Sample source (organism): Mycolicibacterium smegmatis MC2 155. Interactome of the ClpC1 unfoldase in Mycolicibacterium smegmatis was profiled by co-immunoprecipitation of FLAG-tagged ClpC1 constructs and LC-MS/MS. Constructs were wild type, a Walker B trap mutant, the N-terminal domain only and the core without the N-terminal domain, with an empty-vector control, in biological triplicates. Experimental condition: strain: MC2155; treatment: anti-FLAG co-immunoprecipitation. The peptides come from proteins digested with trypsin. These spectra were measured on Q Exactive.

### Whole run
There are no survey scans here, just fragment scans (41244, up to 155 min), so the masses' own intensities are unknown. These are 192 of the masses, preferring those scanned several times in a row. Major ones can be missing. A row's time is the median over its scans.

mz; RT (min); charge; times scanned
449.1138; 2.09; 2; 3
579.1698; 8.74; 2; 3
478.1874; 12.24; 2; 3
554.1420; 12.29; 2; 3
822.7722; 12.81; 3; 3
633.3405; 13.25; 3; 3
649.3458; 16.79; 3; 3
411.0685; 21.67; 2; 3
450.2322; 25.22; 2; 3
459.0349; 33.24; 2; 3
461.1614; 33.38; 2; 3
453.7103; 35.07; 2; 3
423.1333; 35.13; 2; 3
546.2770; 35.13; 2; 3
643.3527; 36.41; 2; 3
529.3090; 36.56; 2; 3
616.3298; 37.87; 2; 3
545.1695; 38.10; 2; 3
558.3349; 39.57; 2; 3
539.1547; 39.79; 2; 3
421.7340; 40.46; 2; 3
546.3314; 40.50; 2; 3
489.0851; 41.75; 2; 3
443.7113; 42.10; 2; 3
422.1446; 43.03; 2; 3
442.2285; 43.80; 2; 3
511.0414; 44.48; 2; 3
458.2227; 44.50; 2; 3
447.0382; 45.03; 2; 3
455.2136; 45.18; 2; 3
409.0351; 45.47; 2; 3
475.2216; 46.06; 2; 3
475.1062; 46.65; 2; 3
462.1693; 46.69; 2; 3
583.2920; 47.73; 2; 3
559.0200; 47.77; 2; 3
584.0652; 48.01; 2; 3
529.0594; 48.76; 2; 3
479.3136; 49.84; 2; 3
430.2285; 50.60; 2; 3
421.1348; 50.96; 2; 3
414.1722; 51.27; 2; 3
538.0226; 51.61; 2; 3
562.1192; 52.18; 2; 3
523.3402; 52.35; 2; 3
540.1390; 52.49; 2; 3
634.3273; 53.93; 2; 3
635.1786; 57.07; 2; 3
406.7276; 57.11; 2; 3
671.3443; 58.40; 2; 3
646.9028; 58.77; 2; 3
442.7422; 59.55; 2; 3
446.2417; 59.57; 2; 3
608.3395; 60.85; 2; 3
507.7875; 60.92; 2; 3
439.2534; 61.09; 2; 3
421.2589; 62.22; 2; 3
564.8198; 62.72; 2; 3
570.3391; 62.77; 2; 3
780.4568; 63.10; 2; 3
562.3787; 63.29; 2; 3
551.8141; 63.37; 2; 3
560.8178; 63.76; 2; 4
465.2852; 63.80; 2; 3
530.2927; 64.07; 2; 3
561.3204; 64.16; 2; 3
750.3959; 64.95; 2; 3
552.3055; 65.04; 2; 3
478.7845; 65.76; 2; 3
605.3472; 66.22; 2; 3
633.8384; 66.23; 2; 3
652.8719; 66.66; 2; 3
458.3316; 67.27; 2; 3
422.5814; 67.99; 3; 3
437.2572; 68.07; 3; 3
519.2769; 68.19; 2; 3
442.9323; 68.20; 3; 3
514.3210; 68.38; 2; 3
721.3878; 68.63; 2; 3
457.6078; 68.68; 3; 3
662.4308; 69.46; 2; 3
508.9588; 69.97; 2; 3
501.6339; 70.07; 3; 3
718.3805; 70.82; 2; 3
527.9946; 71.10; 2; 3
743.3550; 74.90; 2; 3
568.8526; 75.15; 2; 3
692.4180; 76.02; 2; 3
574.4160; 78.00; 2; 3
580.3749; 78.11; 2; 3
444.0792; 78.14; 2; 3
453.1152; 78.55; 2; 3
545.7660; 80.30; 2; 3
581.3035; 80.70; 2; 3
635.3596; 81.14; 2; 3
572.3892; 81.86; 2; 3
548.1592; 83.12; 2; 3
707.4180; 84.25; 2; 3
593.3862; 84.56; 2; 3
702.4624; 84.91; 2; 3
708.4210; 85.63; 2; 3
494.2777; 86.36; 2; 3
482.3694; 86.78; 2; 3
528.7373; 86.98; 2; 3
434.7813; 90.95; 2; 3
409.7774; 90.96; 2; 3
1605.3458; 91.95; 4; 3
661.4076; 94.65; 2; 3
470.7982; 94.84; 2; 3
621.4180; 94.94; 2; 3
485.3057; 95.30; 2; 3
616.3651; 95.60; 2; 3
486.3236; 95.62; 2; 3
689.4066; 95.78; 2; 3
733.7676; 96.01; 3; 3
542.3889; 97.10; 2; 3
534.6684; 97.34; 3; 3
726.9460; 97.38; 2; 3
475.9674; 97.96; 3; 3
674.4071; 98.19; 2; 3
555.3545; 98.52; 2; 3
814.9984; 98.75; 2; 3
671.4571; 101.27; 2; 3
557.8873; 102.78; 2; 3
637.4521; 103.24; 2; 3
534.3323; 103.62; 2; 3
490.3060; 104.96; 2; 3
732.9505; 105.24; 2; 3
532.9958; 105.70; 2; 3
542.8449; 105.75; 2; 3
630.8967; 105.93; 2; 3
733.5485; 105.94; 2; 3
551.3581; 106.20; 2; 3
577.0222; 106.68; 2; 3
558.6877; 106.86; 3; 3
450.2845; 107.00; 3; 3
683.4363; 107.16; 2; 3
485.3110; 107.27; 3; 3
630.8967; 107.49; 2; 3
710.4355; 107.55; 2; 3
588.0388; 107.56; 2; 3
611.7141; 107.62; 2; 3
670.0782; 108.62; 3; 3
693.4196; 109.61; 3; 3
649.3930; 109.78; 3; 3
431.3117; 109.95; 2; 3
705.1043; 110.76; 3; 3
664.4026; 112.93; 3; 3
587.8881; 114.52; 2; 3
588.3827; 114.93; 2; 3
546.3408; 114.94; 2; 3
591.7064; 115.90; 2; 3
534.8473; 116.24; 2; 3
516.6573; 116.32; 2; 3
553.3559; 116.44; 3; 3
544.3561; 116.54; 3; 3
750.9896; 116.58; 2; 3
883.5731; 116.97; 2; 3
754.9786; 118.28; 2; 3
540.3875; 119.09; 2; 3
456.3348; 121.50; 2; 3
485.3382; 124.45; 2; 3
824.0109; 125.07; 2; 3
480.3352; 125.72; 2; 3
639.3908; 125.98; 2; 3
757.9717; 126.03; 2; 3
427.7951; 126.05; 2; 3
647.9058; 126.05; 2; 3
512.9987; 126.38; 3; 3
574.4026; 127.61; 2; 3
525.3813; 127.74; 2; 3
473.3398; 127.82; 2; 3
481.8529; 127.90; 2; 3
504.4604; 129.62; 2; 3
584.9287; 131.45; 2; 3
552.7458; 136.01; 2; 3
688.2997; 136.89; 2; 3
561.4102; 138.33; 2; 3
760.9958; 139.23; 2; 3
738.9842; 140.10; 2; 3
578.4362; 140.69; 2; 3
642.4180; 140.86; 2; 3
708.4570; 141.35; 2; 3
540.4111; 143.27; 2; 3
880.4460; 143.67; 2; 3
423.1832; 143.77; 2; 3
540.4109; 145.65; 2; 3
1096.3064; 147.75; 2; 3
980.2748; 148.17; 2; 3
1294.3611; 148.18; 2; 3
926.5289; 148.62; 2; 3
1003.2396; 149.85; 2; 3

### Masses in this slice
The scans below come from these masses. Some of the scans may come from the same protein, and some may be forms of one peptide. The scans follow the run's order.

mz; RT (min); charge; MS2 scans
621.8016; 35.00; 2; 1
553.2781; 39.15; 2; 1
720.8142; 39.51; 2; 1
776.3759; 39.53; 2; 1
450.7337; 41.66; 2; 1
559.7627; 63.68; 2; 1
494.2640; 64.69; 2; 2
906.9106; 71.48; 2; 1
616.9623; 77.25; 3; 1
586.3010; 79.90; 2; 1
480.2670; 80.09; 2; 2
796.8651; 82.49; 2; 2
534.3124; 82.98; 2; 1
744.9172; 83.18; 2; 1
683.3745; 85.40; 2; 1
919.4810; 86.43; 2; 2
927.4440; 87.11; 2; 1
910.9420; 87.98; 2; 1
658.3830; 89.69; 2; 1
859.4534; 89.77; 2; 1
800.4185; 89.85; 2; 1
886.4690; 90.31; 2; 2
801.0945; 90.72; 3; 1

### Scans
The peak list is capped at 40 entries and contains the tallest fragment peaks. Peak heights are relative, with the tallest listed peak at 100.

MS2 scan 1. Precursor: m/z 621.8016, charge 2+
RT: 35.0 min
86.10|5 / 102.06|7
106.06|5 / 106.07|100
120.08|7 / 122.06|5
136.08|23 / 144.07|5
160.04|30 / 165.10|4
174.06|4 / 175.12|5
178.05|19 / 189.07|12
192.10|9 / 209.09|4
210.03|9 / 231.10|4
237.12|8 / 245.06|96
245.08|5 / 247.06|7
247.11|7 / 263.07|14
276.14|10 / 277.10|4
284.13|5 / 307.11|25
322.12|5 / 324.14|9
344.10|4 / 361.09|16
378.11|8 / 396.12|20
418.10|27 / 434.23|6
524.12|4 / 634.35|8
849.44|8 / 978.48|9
Assignment: YTESQTVATSR
Match probability: 90%
From: Putative succinate-semialdehyde dehydrogenase [NADP(+)] (gabD2, A0R4Q0)
Fragment matches: 175.12 -> y1, 434.23 -> y4, 634.35 -> y6, 849.44 -> y8, 978.48 -> y9, 247.11 -> b2-18, 237.12 -> a2, 102.06 -> imm(E), 136.08 -> imm(Y)

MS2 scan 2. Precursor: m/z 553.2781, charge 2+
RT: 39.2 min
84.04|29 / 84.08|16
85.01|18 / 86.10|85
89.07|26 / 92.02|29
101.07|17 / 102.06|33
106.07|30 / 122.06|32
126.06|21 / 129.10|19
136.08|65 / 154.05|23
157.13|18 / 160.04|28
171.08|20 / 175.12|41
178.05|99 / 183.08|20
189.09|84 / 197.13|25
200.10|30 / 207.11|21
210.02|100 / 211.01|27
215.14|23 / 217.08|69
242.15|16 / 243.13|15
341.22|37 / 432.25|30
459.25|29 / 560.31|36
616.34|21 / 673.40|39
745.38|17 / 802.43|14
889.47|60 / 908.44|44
Assignment: SESELQSAVR
Match probability: 99%
From: Iron-sulfur cluster carrier protein (MSMEG_5068, A0R2D0)
Fragment matches: 175.12 -> y1, 432.25 -> y4, 560.31 -> y5, 673.40 -> y6, 802.43 -> y7, 889.47 -> y8, 217.08 -> b2, 189.09 -> a2, 84.04 -> imm(E-18), 86.10 -> imm(L/I), 101.07 -> imm(Q), 102.06 -> imm(E)

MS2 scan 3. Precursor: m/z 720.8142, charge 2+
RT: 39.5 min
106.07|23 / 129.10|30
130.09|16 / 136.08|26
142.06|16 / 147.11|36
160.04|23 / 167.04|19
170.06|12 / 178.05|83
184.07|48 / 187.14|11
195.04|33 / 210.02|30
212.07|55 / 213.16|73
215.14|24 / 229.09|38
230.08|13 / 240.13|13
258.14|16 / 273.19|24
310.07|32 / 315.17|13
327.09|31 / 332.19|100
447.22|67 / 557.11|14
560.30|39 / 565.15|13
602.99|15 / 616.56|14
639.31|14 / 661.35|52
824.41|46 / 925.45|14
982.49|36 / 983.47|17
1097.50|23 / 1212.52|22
Assignment: NNDDGTYTIDGQK
Match probability: 99%
From: Acyl-CoA dehydrogenase (MSMEI_2156, I7G5Z0)
Fragment matches: 147.11 -> y1, 332.19 -> y3, 447.22 -> y4, 560.30 -> y5, 661.35 -> y6, 824.41 -> y7, 925.45 -> y8, 982.49 -> y9, 1097.50 -> y10, 229.09 -> b2, 129.10 -> y1-18, 130.09 -> y1-17, 258.14 -> y2-17, 315.17 -> y3-17, 212.07 -> b2-17, 327.09 -> b3-17, 187.14 -> internal-TI-28, 215.14 -> internal-TI, 230.08 -> internal-ND, 136.08 -> imm(Y)

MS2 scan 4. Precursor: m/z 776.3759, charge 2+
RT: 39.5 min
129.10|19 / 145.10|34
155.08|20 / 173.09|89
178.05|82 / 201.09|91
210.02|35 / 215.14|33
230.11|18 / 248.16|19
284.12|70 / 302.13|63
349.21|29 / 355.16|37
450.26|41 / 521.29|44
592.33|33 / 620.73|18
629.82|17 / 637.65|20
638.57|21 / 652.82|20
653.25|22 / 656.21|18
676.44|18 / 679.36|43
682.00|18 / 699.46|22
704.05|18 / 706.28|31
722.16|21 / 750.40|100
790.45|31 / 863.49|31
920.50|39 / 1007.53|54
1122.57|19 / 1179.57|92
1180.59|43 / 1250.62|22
Assignment: AETAGDSGIASAATTTK
Match probability: 99%
From: Shikimate kinase (aroK, A0QWR0)
Fragment matches: 248.16 -> y2, 349.21 -> y3, 450.26 -> y4, 521.29 -> y5, 592.33 -> y6, 679.36 -> y7, 750.40 -> y8, 863.49 -> y9, 920.50 -> y10, 1007.53 -> y11, 1122.57 -> y12, 1179.57 -> y13, 1250.62 -> y14, 201.09 -> b2, 302.13 -> b3, 129.10 -> y1-18, 284.12 -> b3-18, 355.16 -> b4-18, 173.09 -> a2, 230.11 -> internal-TAG

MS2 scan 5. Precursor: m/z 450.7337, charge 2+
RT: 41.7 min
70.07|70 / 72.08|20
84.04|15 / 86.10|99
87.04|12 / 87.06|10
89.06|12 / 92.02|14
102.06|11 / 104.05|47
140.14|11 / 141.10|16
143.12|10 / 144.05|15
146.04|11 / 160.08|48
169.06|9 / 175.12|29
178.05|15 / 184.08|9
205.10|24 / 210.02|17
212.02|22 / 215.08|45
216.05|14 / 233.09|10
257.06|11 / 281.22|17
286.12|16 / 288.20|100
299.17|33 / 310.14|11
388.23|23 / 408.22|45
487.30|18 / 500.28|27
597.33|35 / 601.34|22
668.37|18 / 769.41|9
Assignment: MTAPPDLR
Match probability: 99%
From: ATP-dependent Clp protease ATP-binding subunit ClpC1 (clpC1, A0R574)
Fragment matches: 175.12 -> y1, 288.20 -> y2, 500.28 -> y4, 597.33 -> y5, 299.17 -> y5^2, 668.37 -> y6, 769.41 -> y7, 233.09 -> b2, 215.08 -> b2-18, 286.12 -> b3-18, 205.10 -> a2, 310.14 -> internal-PPD, 70.07 -> imm(P), 86.10 -> imm(L/I), 104.05 -> imm(M)

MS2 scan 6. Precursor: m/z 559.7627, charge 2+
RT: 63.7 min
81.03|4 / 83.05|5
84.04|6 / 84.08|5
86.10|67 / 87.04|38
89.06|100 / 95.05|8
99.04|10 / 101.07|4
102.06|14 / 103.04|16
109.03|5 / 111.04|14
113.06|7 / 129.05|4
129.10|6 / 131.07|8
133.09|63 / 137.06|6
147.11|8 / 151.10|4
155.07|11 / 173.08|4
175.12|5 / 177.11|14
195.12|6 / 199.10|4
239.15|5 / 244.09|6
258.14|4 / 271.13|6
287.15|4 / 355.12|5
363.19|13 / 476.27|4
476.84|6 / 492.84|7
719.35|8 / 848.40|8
Assignment: (+27.99)-EIEDQLSEK
Match probability: 70%
Other candidates: anything else (confidence 30%)
From: ATP-dependent Clp protease ATP-binding subunit ClpC1 (clpC1, A0R574), if the peptide is right
Fragment matches: 147.11 -> y1, 363.19 -> y3, 476.27 -> y4, 719.35 -> y6, 848.40 -> y7, 271.13 -> b2, 129.10 -> y1-18, 258.14 -> y2-18, 84.04 -> imm(E-18), 84.08 -> imm(K-17), 86.10 -> imm(L/I), 101.07 -> imm(Q), 102.06 -> imm(E)

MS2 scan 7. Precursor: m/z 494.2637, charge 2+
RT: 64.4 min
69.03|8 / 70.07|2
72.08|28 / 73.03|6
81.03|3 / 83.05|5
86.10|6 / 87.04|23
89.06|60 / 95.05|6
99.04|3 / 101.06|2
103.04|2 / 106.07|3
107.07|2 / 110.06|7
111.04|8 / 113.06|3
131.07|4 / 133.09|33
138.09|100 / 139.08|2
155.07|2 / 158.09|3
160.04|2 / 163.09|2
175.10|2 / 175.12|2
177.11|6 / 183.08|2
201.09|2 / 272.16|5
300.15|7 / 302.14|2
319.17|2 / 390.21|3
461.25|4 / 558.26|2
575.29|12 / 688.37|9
Assignment: (+27.99)-TAVINAASGR
Match probability: 90%
From: Maltose/maltodextrin-binding periplasmic protein (malE, P0AEX9, Escherichia coli)
Fragment matches: 175.12 -> y1, 319.17 -> y3, 390.21 -> y4, 461.25 -> y5, 575.29 -> y6, 688.37 -> y7, 201.09 -> b2, 300.15 -> b3, 158.09 -> y1-17, 302.14 -> y3-17, 558.26 -> y6-17, 183.08 -> b2-18, 272.16 -> a3, 72.08 -> imm(V), 86.10 -> imm(L/I)

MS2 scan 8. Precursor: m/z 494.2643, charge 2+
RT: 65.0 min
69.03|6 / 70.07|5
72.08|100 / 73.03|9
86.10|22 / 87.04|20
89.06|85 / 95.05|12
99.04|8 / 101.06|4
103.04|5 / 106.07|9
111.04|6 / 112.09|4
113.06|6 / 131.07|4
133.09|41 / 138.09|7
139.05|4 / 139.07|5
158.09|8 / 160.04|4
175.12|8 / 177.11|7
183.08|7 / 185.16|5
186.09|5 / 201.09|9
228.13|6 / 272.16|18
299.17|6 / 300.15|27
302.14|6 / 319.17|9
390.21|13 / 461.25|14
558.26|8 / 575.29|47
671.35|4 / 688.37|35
Same precursor as scan 7. The peaks in common include that scan's b2, b3, y1, y3, y4, y5, y6 and y7.
Assignment: (+27.99)-TAVINAASGR
Match probability: 90%
From: Maltose/maltodextrin-binding periplasmic protein (malE, P0AEX9, Escherichia coli)
Fragment matches: 175.12 -> y1, 319.17 -> y3, 390.21 -> y4, 461.25 -> y5, 575.29 -> y6, 688.37 -> y7, 201.09 -> b2, 300.15 -> b3, 158.09 -> y1-17, 302.14 -> y3-17, 558.26 -> y6-17, 671.35 -> y7-17, 183.08 -> b2-18, 272.16 -> a3, 186.09 -> internal-NA, 228.13 -> internal-IN, 299.17 -> internal-INA, 72.08 -> imm(V), 86.10 -> imm(L/I), 112.09 -> imm(R-17)

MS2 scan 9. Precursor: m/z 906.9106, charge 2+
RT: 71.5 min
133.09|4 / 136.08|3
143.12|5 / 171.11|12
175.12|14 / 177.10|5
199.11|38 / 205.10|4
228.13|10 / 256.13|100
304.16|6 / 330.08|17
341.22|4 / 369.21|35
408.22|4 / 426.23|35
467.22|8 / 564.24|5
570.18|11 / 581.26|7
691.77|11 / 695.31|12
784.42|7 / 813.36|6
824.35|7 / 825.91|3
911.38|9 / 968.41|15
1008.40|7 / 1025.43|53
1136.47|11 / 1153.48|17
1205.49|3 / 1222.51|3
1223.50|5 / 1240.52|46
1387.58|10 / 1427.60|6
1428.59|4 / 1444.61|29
Assignment: (+27.99)-AVGLGFSQGGSENNYER
Match probability: 85%
Other candidates: anything else (confidence 15%)
From: ATP-dependent Clp protease ATP-binding subunit ClpC1 (clpC1, A0R574)
Fragment matches: 175.12 -> y1, 304.16 -> y2, 467.22 -> y3, 581.26 -> y4, 695.31 -> y5, 824.35 -> y6, 911.38 -> y7, 968.41 -> y8, 1025.43 -> y9, 1153.48 -> y10, 1240.52 -> y11, 1387.58 -> y12, 1444.61 -> y13, 199.11 -> b2, 256.13 -> b3, 369.21 -> b4, 426.23 -> b5, 564.24 -> y4-17, 1008.40 -> y9-17, 1222.51 -> y11-18, 1223.50 -> y11-17, 408.22 -> b5-18, 171.11 -> a2, 228.13 -> a3, 341.22 -> a4, 177.10 -> internal-GF-28, 205.10 -> internal-GF, 136.08 -> imm(Y)

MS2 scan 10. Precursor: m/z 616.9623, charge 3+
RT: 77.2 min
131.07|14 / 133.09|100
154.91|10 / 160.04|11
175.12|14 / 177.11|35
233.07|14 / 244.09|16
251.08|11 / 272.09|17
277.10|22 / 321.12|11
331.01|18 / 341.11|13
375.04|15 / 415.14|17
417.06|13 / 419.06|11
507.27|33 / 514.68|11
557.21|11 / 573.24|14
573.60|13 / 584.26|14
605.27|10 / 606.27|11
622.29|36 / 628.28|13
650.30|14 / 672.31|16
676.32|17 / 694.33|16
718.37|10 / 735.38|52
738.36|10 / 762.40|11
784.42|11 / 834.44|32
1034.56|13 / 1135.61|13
Assignment: (+27.99)-GGESGNPSTSLVLDQFGR
Match probability: 35%
Other candidates: anything else (confidence 65%)
From: ATP-dependent Clp protease ATP-binding subunit ClpC1 (clpC1, A0R574), if the peptide is right
Fragment matches: 175.12 -> y1, 507.27 -> y4, 622.29 -> y5, 735.38 -> y6, 834.44 -> y7, 1034.56 -> y9, 1135.61 -> y10, 272.09 -> b3, 605.27 -> y5-17, 341.11 -> b4-18, 244.09 -> a3

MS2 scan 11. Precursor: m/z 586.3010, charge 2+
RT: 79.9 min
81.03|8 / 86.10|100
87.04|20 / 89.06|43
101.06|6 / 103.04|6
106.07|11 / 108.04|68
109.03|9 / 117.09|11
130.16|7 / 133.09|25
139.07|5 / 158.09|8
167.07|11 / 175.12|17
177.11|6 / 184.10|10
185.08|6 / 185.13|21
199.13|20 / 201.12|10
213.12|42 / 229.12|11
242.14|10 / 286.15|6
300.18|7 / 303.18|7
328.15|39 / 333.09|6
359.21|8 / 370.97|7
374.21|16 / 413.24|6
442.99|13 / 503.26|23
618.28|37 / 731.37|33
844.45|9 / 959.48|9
Assignment: (+27.99)-AIDLIDEAGAR
Match probability: 85%
Other candidates: anything else (confidence 15%)
From: ATP-dependent Clp protease ATP-binding subunit ClpC1 (clpC1, A0R574)
Fragment matches: 175.12 -> y1, 303.18 -> y3, 374.21 -> y4, 503.26 -> y5, 618.28 -> y6, 731.37 -> y7, 844.45 -> y8, 959.48 -> y9, 213.12 -> b2, 328.15 -> b3, 158.09 -> y1-17, 286.15 -> y3-17, 185.13 -> a2, 201.12 -> internal-ID-28, 229.12 -> internal-ID, 86.10 -> imm(L/I)

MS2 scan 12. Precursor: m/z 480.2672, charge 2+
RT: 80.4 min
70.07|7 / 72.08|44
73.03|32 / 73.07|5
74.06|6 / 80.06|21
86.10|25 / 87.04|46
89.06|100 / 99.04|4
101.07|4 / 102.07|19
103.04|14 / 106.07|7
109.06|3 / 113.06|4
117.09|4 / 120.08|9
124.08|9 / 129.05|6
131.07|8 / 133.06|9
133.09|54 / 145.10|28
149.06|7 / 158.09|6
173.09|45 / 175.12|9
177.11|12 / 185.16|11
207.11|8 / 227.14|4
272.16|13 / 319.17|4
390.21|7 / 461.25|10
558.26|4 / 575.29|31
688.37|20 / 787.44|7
Compared with scan 7, the neutral mass is about 27.99 Da lighter. Recurring here: that scan's y1, y3, y4, y5, y6 and y7. Moved by the same mass: that scan's b2 to 173.09, b3 to 272.16.
Assignment: TAVINAASGR
Match probability: 99%
From: Maltose/maltodextrin-binding periplasmic protein (malE, P0AEX9, Escherichia coli)
Fragment matches: 175.12 -> y1, 319.17 -> y3, 390.21 -> y4, 461.25 -> y5, 575.29 -> y6, 688.37 -> y7, 787.44 -> y8, 173.09 -> b2, 272.16 -> b3, 158.09 -> y1-17, 558.26 -> y6-17, 74.06 -> a1, 145.10 -> a2, 72.08 -> imm(V), 86.10 -> imm(L/I)

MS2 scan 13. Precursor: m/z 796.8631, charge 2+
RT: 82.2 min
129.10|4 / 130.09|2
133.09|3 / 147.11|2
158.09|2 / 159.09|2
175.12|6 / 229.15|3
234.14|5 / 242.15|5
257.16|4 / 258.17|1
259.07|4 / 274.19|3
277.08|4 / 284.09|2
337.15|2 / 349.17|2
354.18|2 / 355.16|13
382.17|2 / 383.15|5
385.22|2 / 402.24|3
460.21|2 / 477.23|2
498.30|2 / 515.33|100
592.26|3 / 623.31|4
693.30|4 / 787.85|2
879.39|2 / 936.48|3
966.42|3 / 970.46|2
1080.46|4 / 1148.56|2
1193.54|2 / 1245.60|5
Assignment: (+27.99)-M(+15.99)TAPPDLREFDEK
Match probability: 40%
Other candidates: anything else (confidence 60%)
From: ATP-dependent Clp protease ATP-binding subunit ClpC1 (clpC1, A0R574), if the peptide is right
Fragment matches: 147.11 -> y1, 936.48 -> y7, 1148.56 -> y9, 1245.60 -> y10, 623.31 -> y10^2, 277.08 -> b2, 129.10 -> y1-18, 130.09 -> y1-17, 259.07 -> b2-18, 787.85 -> p-18^2

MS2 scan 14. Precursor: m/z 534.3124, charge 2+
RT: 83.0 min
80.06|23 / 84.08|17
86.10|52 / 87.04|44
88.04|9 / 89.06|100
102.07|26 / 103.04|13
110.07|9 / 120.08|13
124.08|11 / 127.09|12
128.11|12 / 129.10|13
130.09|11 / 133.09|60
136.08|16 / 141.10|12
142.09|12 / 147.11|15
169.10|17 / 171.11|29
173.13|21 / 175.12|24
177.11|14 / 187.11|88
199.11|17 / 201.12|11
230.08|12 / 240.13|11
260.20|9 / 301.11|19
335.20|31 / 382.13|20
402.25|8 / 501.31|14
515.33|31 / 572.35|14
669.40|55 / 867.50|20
Assignment: VTPTPAALAAR
Match probability: 99%
From: Shikimate kinase (aroK, A0QWR0)
Fragment matches: 175.12 -> y1, 501.31 -> y5, 572.35 -> y6, 669.40 -> y7, 335.20 -> y7^2, 867.50 -> y9, 201.12 -> b2, 173.13 -> a2, 240.13 -> internal-PAA, 86.10 -> imm(L/I)

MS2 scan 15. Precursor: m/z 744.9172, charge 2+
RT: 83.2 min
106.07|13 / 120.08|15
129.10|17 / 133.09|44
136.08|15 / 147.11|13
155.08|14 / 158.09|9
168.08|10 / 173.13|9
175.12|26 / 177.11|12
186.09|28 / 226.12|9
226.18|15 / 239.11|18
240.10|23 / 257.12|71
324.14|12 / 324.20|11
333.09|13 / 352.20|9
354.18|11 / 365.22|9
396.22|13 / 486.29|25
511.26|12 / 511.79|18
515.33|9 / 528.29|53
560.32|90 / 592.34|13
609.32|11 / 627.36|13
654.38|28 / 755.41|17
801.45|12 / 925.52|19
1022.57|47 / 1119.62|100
Assignment: QGALPPGIQVPGAQR
Match probability: 99%
From: Bacterial proteasome activator (bpa, A0R5Z0)
Fragment matches: 175.12 -> y1, 528.29 -> y5, 627.36 -> y6, 755.41 -> y7, 925.52 -> y9, 1022.57 -> y10, 511.79 -> y10^2, 1119.62 -> y11, 560.32 -> y11^2, 186.09 -> b2, 257.12 -> b3, 511.26 -> y5-17, 168.08 -> b2-18, 239.11 -> b3-18, 240.10 -> b3-17, 352.20 -> b4-18, 158.09 -> a2, 155.08 -> internal-PG, 226.12 -> internal-PGA, 354.18 -> internal-PGAQ, 365.22 -> internal-LPPG, 396.22 -> internal-PGIQ, 592.34 -> internal-PPGIQV

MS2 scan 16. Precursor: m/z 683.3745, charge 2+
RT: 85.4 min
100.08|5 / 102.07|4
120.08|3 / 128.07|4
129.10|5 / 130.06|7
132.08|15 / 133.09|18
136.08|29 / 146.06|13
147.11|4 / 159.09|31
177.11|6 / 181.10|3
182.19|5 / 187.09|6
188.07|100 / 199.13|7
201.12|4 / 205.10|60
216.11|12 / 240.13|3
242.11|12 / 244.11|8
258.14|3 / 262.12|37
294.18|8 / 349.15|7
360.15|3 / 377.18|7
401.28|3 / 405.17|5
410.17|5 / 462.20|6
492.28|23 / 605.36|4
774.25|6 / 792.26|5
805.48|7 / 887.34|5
Assignment: (+27.99)-VNYGVTVLPTFK
Match probability: 90%
From: Maltose/maltodextrin-binding periplasmic protein (malE, P0AEX9, Escherichia coli)
Fragment matches: 147.11 -> y1, 294.18 -> y2, 492.28 -> y4, 605.36 -> y5, 805.48 -> y7, 128.07 -> b1, 242.11 -> b2, 462.20 -> b4, 129.10 -> y1-18, 100.08 -> a1, 377.18 -> a3, 240.13 -> internal-GVT-18, 258.14 -> internal-GVT, 120.08 -> imm(F), 136.08 -> imm(Y)

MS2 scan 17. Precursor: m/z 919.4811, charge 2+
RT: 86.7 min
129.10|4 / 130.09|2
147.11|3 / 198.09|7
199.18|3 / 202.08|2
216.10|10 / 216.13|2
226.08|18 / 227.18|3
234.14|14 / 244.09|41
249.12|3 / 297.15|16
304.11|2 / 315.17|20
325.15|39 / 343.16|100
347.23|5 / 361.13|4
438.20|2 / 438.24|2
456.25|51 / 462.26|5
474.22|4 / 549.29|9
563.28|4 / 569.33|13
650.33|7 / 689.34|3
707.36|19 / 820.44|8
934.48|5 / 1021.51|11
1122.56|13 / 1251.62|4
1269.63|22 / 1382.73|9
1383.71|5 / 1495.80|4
Assignment: (+27.99)-NTVLIFTSNLGTSDISK
Match probability: 90%
From: ATP-dependent Clp protease ATP-binding subunit ClpC1 (clpC1, A0R574)
Fragment matches: 147.11 -> y1, 234.14 -> y2, 347.23 -> y3, 462.26 -> y4, 549.29 -> y5, 650.33 -> y6, 707.36 -> y7, 820.44 -> y8, 934.48 -> y9, 1021.51 -> y10, 1122.56 -> y11, 1269.63 -> y12, 1382.73 -> y13, 1495.80 -> y14, 244.09 -> b2, 343.16 -> b3, 456.25 -> b4, 569.33 -> b5, 129.10 -> y1-18, 130.09 -> y1-17, 216.13 -> y2-18, 1251.62 -> y12-18, 226.08 -> b2-18, 325.15 -> b3-18, 438.24 -> b4-18, 216.10 -> a2, 315.17 -> a3, 199.18 -> internal-LI-28, 202.08 -> internal-SN, 227.18 -> internal-LI, 249.12 -> internal-FT, 304.11 -> internal-TSD, 361.13 -> internal-GTSD

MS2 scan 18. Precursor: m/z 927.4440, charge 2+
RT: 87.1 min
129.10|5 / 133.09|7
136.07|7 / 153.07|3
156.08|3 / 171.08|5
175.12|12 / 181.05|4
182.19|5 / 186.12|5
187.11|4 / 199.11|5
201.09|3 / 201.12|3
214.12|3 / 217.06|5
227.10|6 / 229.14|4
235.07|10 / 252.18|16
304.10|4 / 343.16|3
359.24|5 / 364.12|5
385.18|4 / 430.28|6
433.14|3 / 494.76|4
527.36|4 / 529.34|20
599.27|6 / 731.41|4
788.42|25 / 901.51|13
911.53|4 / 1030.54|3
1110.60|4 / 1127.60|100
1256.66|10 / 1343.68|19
Assignment: GAFSM(+15.99)SEPELGSDVAAIR with an M+1 precursor
Match probability: 99%
From: Acyl-CoA dehydrogenase (MSMEI_2156, I7G5Z0)
Fragment matches: 175.12 -> y1, 359.24 -> y3, 430.28 -> y4, 529.34 -> y5, 731.41 -> y7, 788.42 -> y8, 901.51 -> y9, 1030.54 -> y10, 1127.60 -> y11, 1256.66 -> y12, 1343.68 -> y13, 199.11 -> internal-EP-28, 217.06 -> internal-SM(+15.99)-18, 227.10 -> internal-EP, 235.07 -> internal-SM(+15.99), 599.27 -> internal-PELGSD

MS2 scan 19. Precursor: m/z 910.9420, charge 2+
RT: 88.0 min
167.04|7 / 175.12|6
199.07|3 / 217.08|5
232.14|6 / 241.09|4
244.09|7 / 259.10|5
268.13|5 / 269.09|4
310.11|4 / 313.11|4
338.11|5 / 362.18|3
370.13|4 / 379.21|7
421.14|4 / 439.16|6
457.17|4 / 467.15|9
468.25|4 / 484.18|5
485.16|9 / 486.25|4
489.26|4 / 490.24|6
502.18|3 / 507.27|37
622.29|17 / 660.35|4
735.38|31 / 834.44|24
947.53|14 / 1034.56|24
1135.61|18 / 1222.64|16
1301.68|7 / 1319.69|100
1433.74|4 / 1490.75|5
Assignment: GGESGNPSTSLVLDQFGR
Match probability: 99%
From: ATP-dependent Clp protease ATP-binding subunit ClpC1 (clpC1, A0R574)
Fragment matches: 175.12 -> y1, 232.14 -> y2, 379.21 -> y3, 507.27 -> y4, 622.29 -> y5, 735.38 -> y6, 834.44 -> y7, 947.53 -> y8, 1034.56 -> y9, 1135.61 -> y10, 1222.64 -> y11, 1319.69 -> y12, 660.35 -> y12^2, 1433.74 -> y13, 1490.75 -> y14, 244.09 -> b3, 502.18 -> b6, 362.18 -> y3-17, 489.26 -> y4-18, 490.24 -> y4-17, 1301.68 -> y12-18, 313.11 -> b4-18, 370.13 -> b5-18, 484.18 -> b6-18, 485.16 -> b6-17, 199.07 -> internal-ES-18, 217.08 -> internal-ES, 241.09 -> internal-SGN-18, 259.10 -> internal-SGN, 486.25 -> internal-PSTSL

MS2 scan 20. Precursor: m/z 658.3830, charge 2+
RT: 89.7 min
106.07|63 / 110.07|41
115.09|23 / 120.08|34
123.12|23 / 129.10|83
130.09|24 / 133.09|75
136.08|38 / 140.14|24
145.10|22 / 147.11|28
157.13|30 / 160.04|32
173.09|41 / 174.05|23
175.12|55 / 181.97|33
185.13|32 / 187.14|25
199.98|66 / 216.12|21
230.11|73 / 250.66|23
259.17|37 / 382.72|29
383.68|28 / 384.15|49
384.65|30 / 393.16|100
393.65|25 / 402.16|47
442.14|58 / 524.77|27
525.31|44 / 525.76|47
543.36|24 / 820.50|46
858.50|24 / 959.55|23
Assignment: LATATSIDLALAR
Match probability: 90%
From: Uncharacterized protein (MSMEI_0215, I7G1D9)
Fragment matches: 175.12 -> y1, 543.36 -> y5, 858.50 -> y8, 959.55 -> y9, 185.13 -> b2, 157.13 -> a2

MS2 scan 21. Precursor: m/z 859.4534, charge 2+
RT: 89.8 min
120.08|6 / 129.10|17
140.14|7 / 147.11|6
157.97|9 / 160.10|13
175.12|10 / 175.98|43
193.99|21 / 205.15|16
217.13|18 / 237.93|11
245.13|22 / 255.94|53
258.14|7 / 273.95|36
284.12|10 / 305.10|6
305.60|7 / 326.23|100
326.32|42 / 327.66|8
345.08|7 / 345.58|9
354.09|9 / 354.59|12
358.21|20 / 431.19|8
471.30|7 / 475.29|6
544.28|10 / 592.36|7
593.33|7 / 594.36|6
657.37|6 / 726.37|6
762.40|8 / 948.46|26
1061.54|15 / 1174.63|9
Assignment: DAPFLLIGEGTSEIQK
Match probability: 90%
From: Acyl-CoA dehydrogenase (MSMEI_2156, I7G5Z0)
Fragment matches: 147.11 -> y1, 762.40 -> y7, 948.46 -> y9, 1061.54 -> y10, 1174.63 -> y11, 284.12 -> b3, 431.19 -> b4, 544.28 -> b5, 129.10 -> y1-18, 258.14 -> y2-17, 120.08 -> imm(F)

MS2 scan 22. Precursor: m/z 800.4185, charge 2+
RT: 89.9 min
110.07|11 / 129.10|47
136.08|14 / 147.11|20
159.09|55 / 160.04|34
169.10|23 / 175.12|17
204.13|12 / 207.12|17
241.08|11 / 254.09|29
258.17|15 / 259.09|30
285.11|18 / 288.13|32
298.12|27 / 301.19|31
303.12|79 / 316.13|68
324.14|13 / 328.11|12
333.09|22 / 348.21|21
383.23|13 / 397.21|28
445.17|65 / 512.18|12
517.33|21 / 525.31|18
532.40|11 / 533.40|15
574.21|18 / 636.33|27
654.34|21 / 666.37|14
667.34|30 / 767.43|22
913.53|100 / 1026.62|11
Assignment: (+27.99)-TWEEIPALDKELK
Match probability: 90%
From: Maltose/maltodextrin-binding periplasmic protein (malE, P0AEX9, Escherichia coli)
Fragment matches: 147.11 -> y1, 517.33 -> y4, 913.53 -> y8, 1026.62 -> y9, 316.13 -> b2, 445.17 -> b3, 574.21 -> b4, 129.10 -> y1-18, 298.12 -> b2-18, 288.13 -> a2, 397.21 -> internal-PALD, 525.31 -> internal-PALDK, 654.34 -> internal-PALDKE, 159.09 -> imm(W)

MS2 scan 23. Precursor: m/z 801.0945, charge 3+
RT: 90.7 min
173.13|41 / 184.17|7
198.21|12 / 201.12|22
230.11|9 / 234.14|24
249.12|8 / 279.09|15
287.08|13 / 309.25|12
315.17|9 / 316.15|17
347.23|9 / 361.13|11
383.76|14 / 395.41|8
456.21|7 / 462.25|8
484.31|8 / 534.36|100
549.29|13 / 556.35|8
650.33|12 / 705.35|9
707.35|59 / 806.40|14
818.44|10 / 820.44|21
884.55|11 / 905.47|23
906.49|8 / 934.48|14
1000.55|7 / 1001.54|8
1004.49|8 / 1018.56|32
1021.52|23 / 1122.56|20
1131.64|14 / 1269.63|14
Assignment: TVDFKNTVLIFTSNLGTSDISK with an M+1 precursor
Match probability: 99%
From: ATP-dependent Clp protease ATP-binding subunit ClpC1 (clpC1, A0R574)
Fragment matches: 234.14 -> y2, 347.23 -> y3, 462.25 -> y4, 549.29 -> y5, 650.33 -> y6, 707.35 -> y7, 820.44 -> y8, 934.48 -> y9, 1021.52 -> y10, 1122.56 -> y11, 1269.63 -> y12, 201.12 -> b2, 316.15 -> b3, 705.35 -> b6, 806.40 -> b7, 905.47 -> b8, 1018.56 -> b9, 1131.64 -> b10, 1004.49 -> y10-17, 1000.55 -> b9-18, 173.13 -> a2, 249.12 -> internal-FT, 315.17 -> internal-NTV, 361.13 -> internal-GTSD, 1001.54 -> b9-18 13C

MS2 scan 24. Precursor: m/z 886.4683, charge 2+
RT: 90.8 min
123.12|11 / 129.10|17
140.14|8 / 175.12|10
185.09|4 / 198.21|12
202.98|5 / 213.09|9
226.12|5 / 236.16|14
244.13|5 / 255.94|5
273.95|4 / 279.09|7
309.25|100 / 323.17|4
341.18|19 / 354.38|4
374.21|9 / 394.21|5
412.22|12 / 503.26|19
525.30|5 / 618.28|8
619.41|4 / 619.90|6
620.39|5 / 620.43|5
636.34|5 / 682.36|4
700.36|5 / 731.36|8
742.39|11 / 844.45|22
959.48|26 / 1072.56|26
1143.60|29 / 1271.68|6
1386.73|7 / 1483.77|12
Against scan 11, this peptide measures about 600.33 Da heavier. The peaks in common include that scan's y1, y4, y5, y6, y7, y8 and y9.
Assignment: (+27.99)-FLPDKAIDLIDEAGAR
Match probability: 85%
Other candidates: anything else (confidence 15%)
From: ATP-dependent Clp protease ATP-binding subunit ClpC1 (clpC1, A0R574)
Fragment matches: 175.12 -> y1, 374.21 -> y4, 503.26 -> y5, 618.28 -> y6, 731.36 -> y7, 844.45 -> y8, 959.48 -> y9, 1072.56 -> y10, 1143.60 -> y11, 1271.68 -> y12, 636.34 -> y12^2, 1386.73 -> y13, 1483.77 -> y14, 742.39 -> y14^2, 700.36 -> b6, 682.36 -> b6-18, 185.09 -> internal-PD-28, 213.09 -> internal-PD, 244.13 -> internal-DK, 341.18 -> internal-PDK, 412.22 -> internal-PDKA, 525.30 -> internal-PDKAI

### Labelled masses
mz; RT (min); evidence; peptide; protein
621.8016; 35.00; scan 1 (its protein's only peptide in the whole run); YTESQTVATSR; gabD2 (rests on one peptide)
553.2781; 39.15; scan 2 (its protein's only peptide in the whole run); SESELQSAVR; Iron-sulfur cluster carrier protein (A0R2D0) (rests on one peptide)
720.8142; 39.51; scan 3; NNDDGTYTIDGQK; Acyl-CoA dehydrogenase (I7G5Z0)
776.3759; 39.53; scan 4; AETAGDSGIASAATTTK; aroK
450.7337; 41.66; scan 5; MTAPPDLR; clpC1
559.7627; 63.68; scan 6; (+27.99)-EIEDQLSEK (uncertain); clpC1, if the peptide is right
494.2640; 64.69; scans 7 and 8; (+27.99)-TAVINAASGR; malE
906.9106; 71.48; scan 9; (+27.99)-AVGLGFSQGGSENNYER; clpC1
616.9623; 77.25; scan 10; (+27.99)-GGESGNPSTSLVLDQFGR (only a guess); clpC1, if the peptide is right
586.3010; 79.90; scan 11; (+27.99)-AIDLIDEAGAR; clpC1
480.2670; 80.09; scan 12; TAVINAASGR; malE
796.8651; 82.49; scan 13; (+27.99)-M(+15.99)TAPPDLREFDEK (only a guess); clpC1, if the peptide is right
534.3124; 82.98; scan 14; VTPTPAALAAR; aroK
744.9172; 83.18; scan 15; QGALPPGIQVPGAQR; bpa
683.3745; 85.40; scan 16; (+27.99)-VNYGVTVLPTFK; malE
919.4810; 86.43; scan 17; (+27.99)-NTVLIFTSNLGTSDISK; clpC1
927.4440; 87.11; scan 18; GAFSM(+15.99)SEPELGSDVAAIR with an M+1 precursor; Acyl-CoA dehydrogenase (I7G5Z0)
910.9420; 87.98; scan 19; GGESGNPSTSLVLDQFGR; clpC1
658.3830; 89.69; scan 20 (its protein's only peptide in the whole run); LATATSIDLALAR; Uncharacterized protein (I7G1D9) (rests on one peptide)
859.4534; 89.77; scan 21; DAPFLLIGEGTSEIQK; Acyl-CoA dehydrogenase (I7G5Z0)
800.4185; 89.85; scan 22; (+27.99)-TWEEIPALDKELK; malE
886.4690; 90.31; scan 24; (+27.99)-FLPDKAIDLIDEAGAR; clpC1
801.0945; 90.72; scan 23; TVDFKNTVLIFTSNLGTSDISK with an M+1 precursor; clpC1

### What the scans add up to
- Scans 3, 18 and 21: 3 peptides of Acyl-CoA dehydrogenase (MSMEI_2156, I7G5Z0). These scans cover residues 125-142, 147-159 and 369-384 of its 397 residues.
- Scans 4 and 14: 2 peptides of Shikimate kinase (aroK, A0QWR0). These scans cover residues 210-237 of its 244 residues.
- Scans 5, 9, 11, 17, 19, 23 and 24: 7 peptides of ATP-dependent Clp protease ATP-binding subunit ClpC1 (clpC1, A0R574). These scans cover residues 159-176, 394-409, 415-422 and 654-692 of its 848 residues. Scans 6, 10 and 13 may belong here too.
- Scans 7, 8, 12, 16 and 22: 3 peptides of Maltose/maltodextrin-binding periplasmic protein (malE, P0AEX9, Escherichia coli). These scans cover residues 154-166, 266-277 and 371-380 of its 396 residues.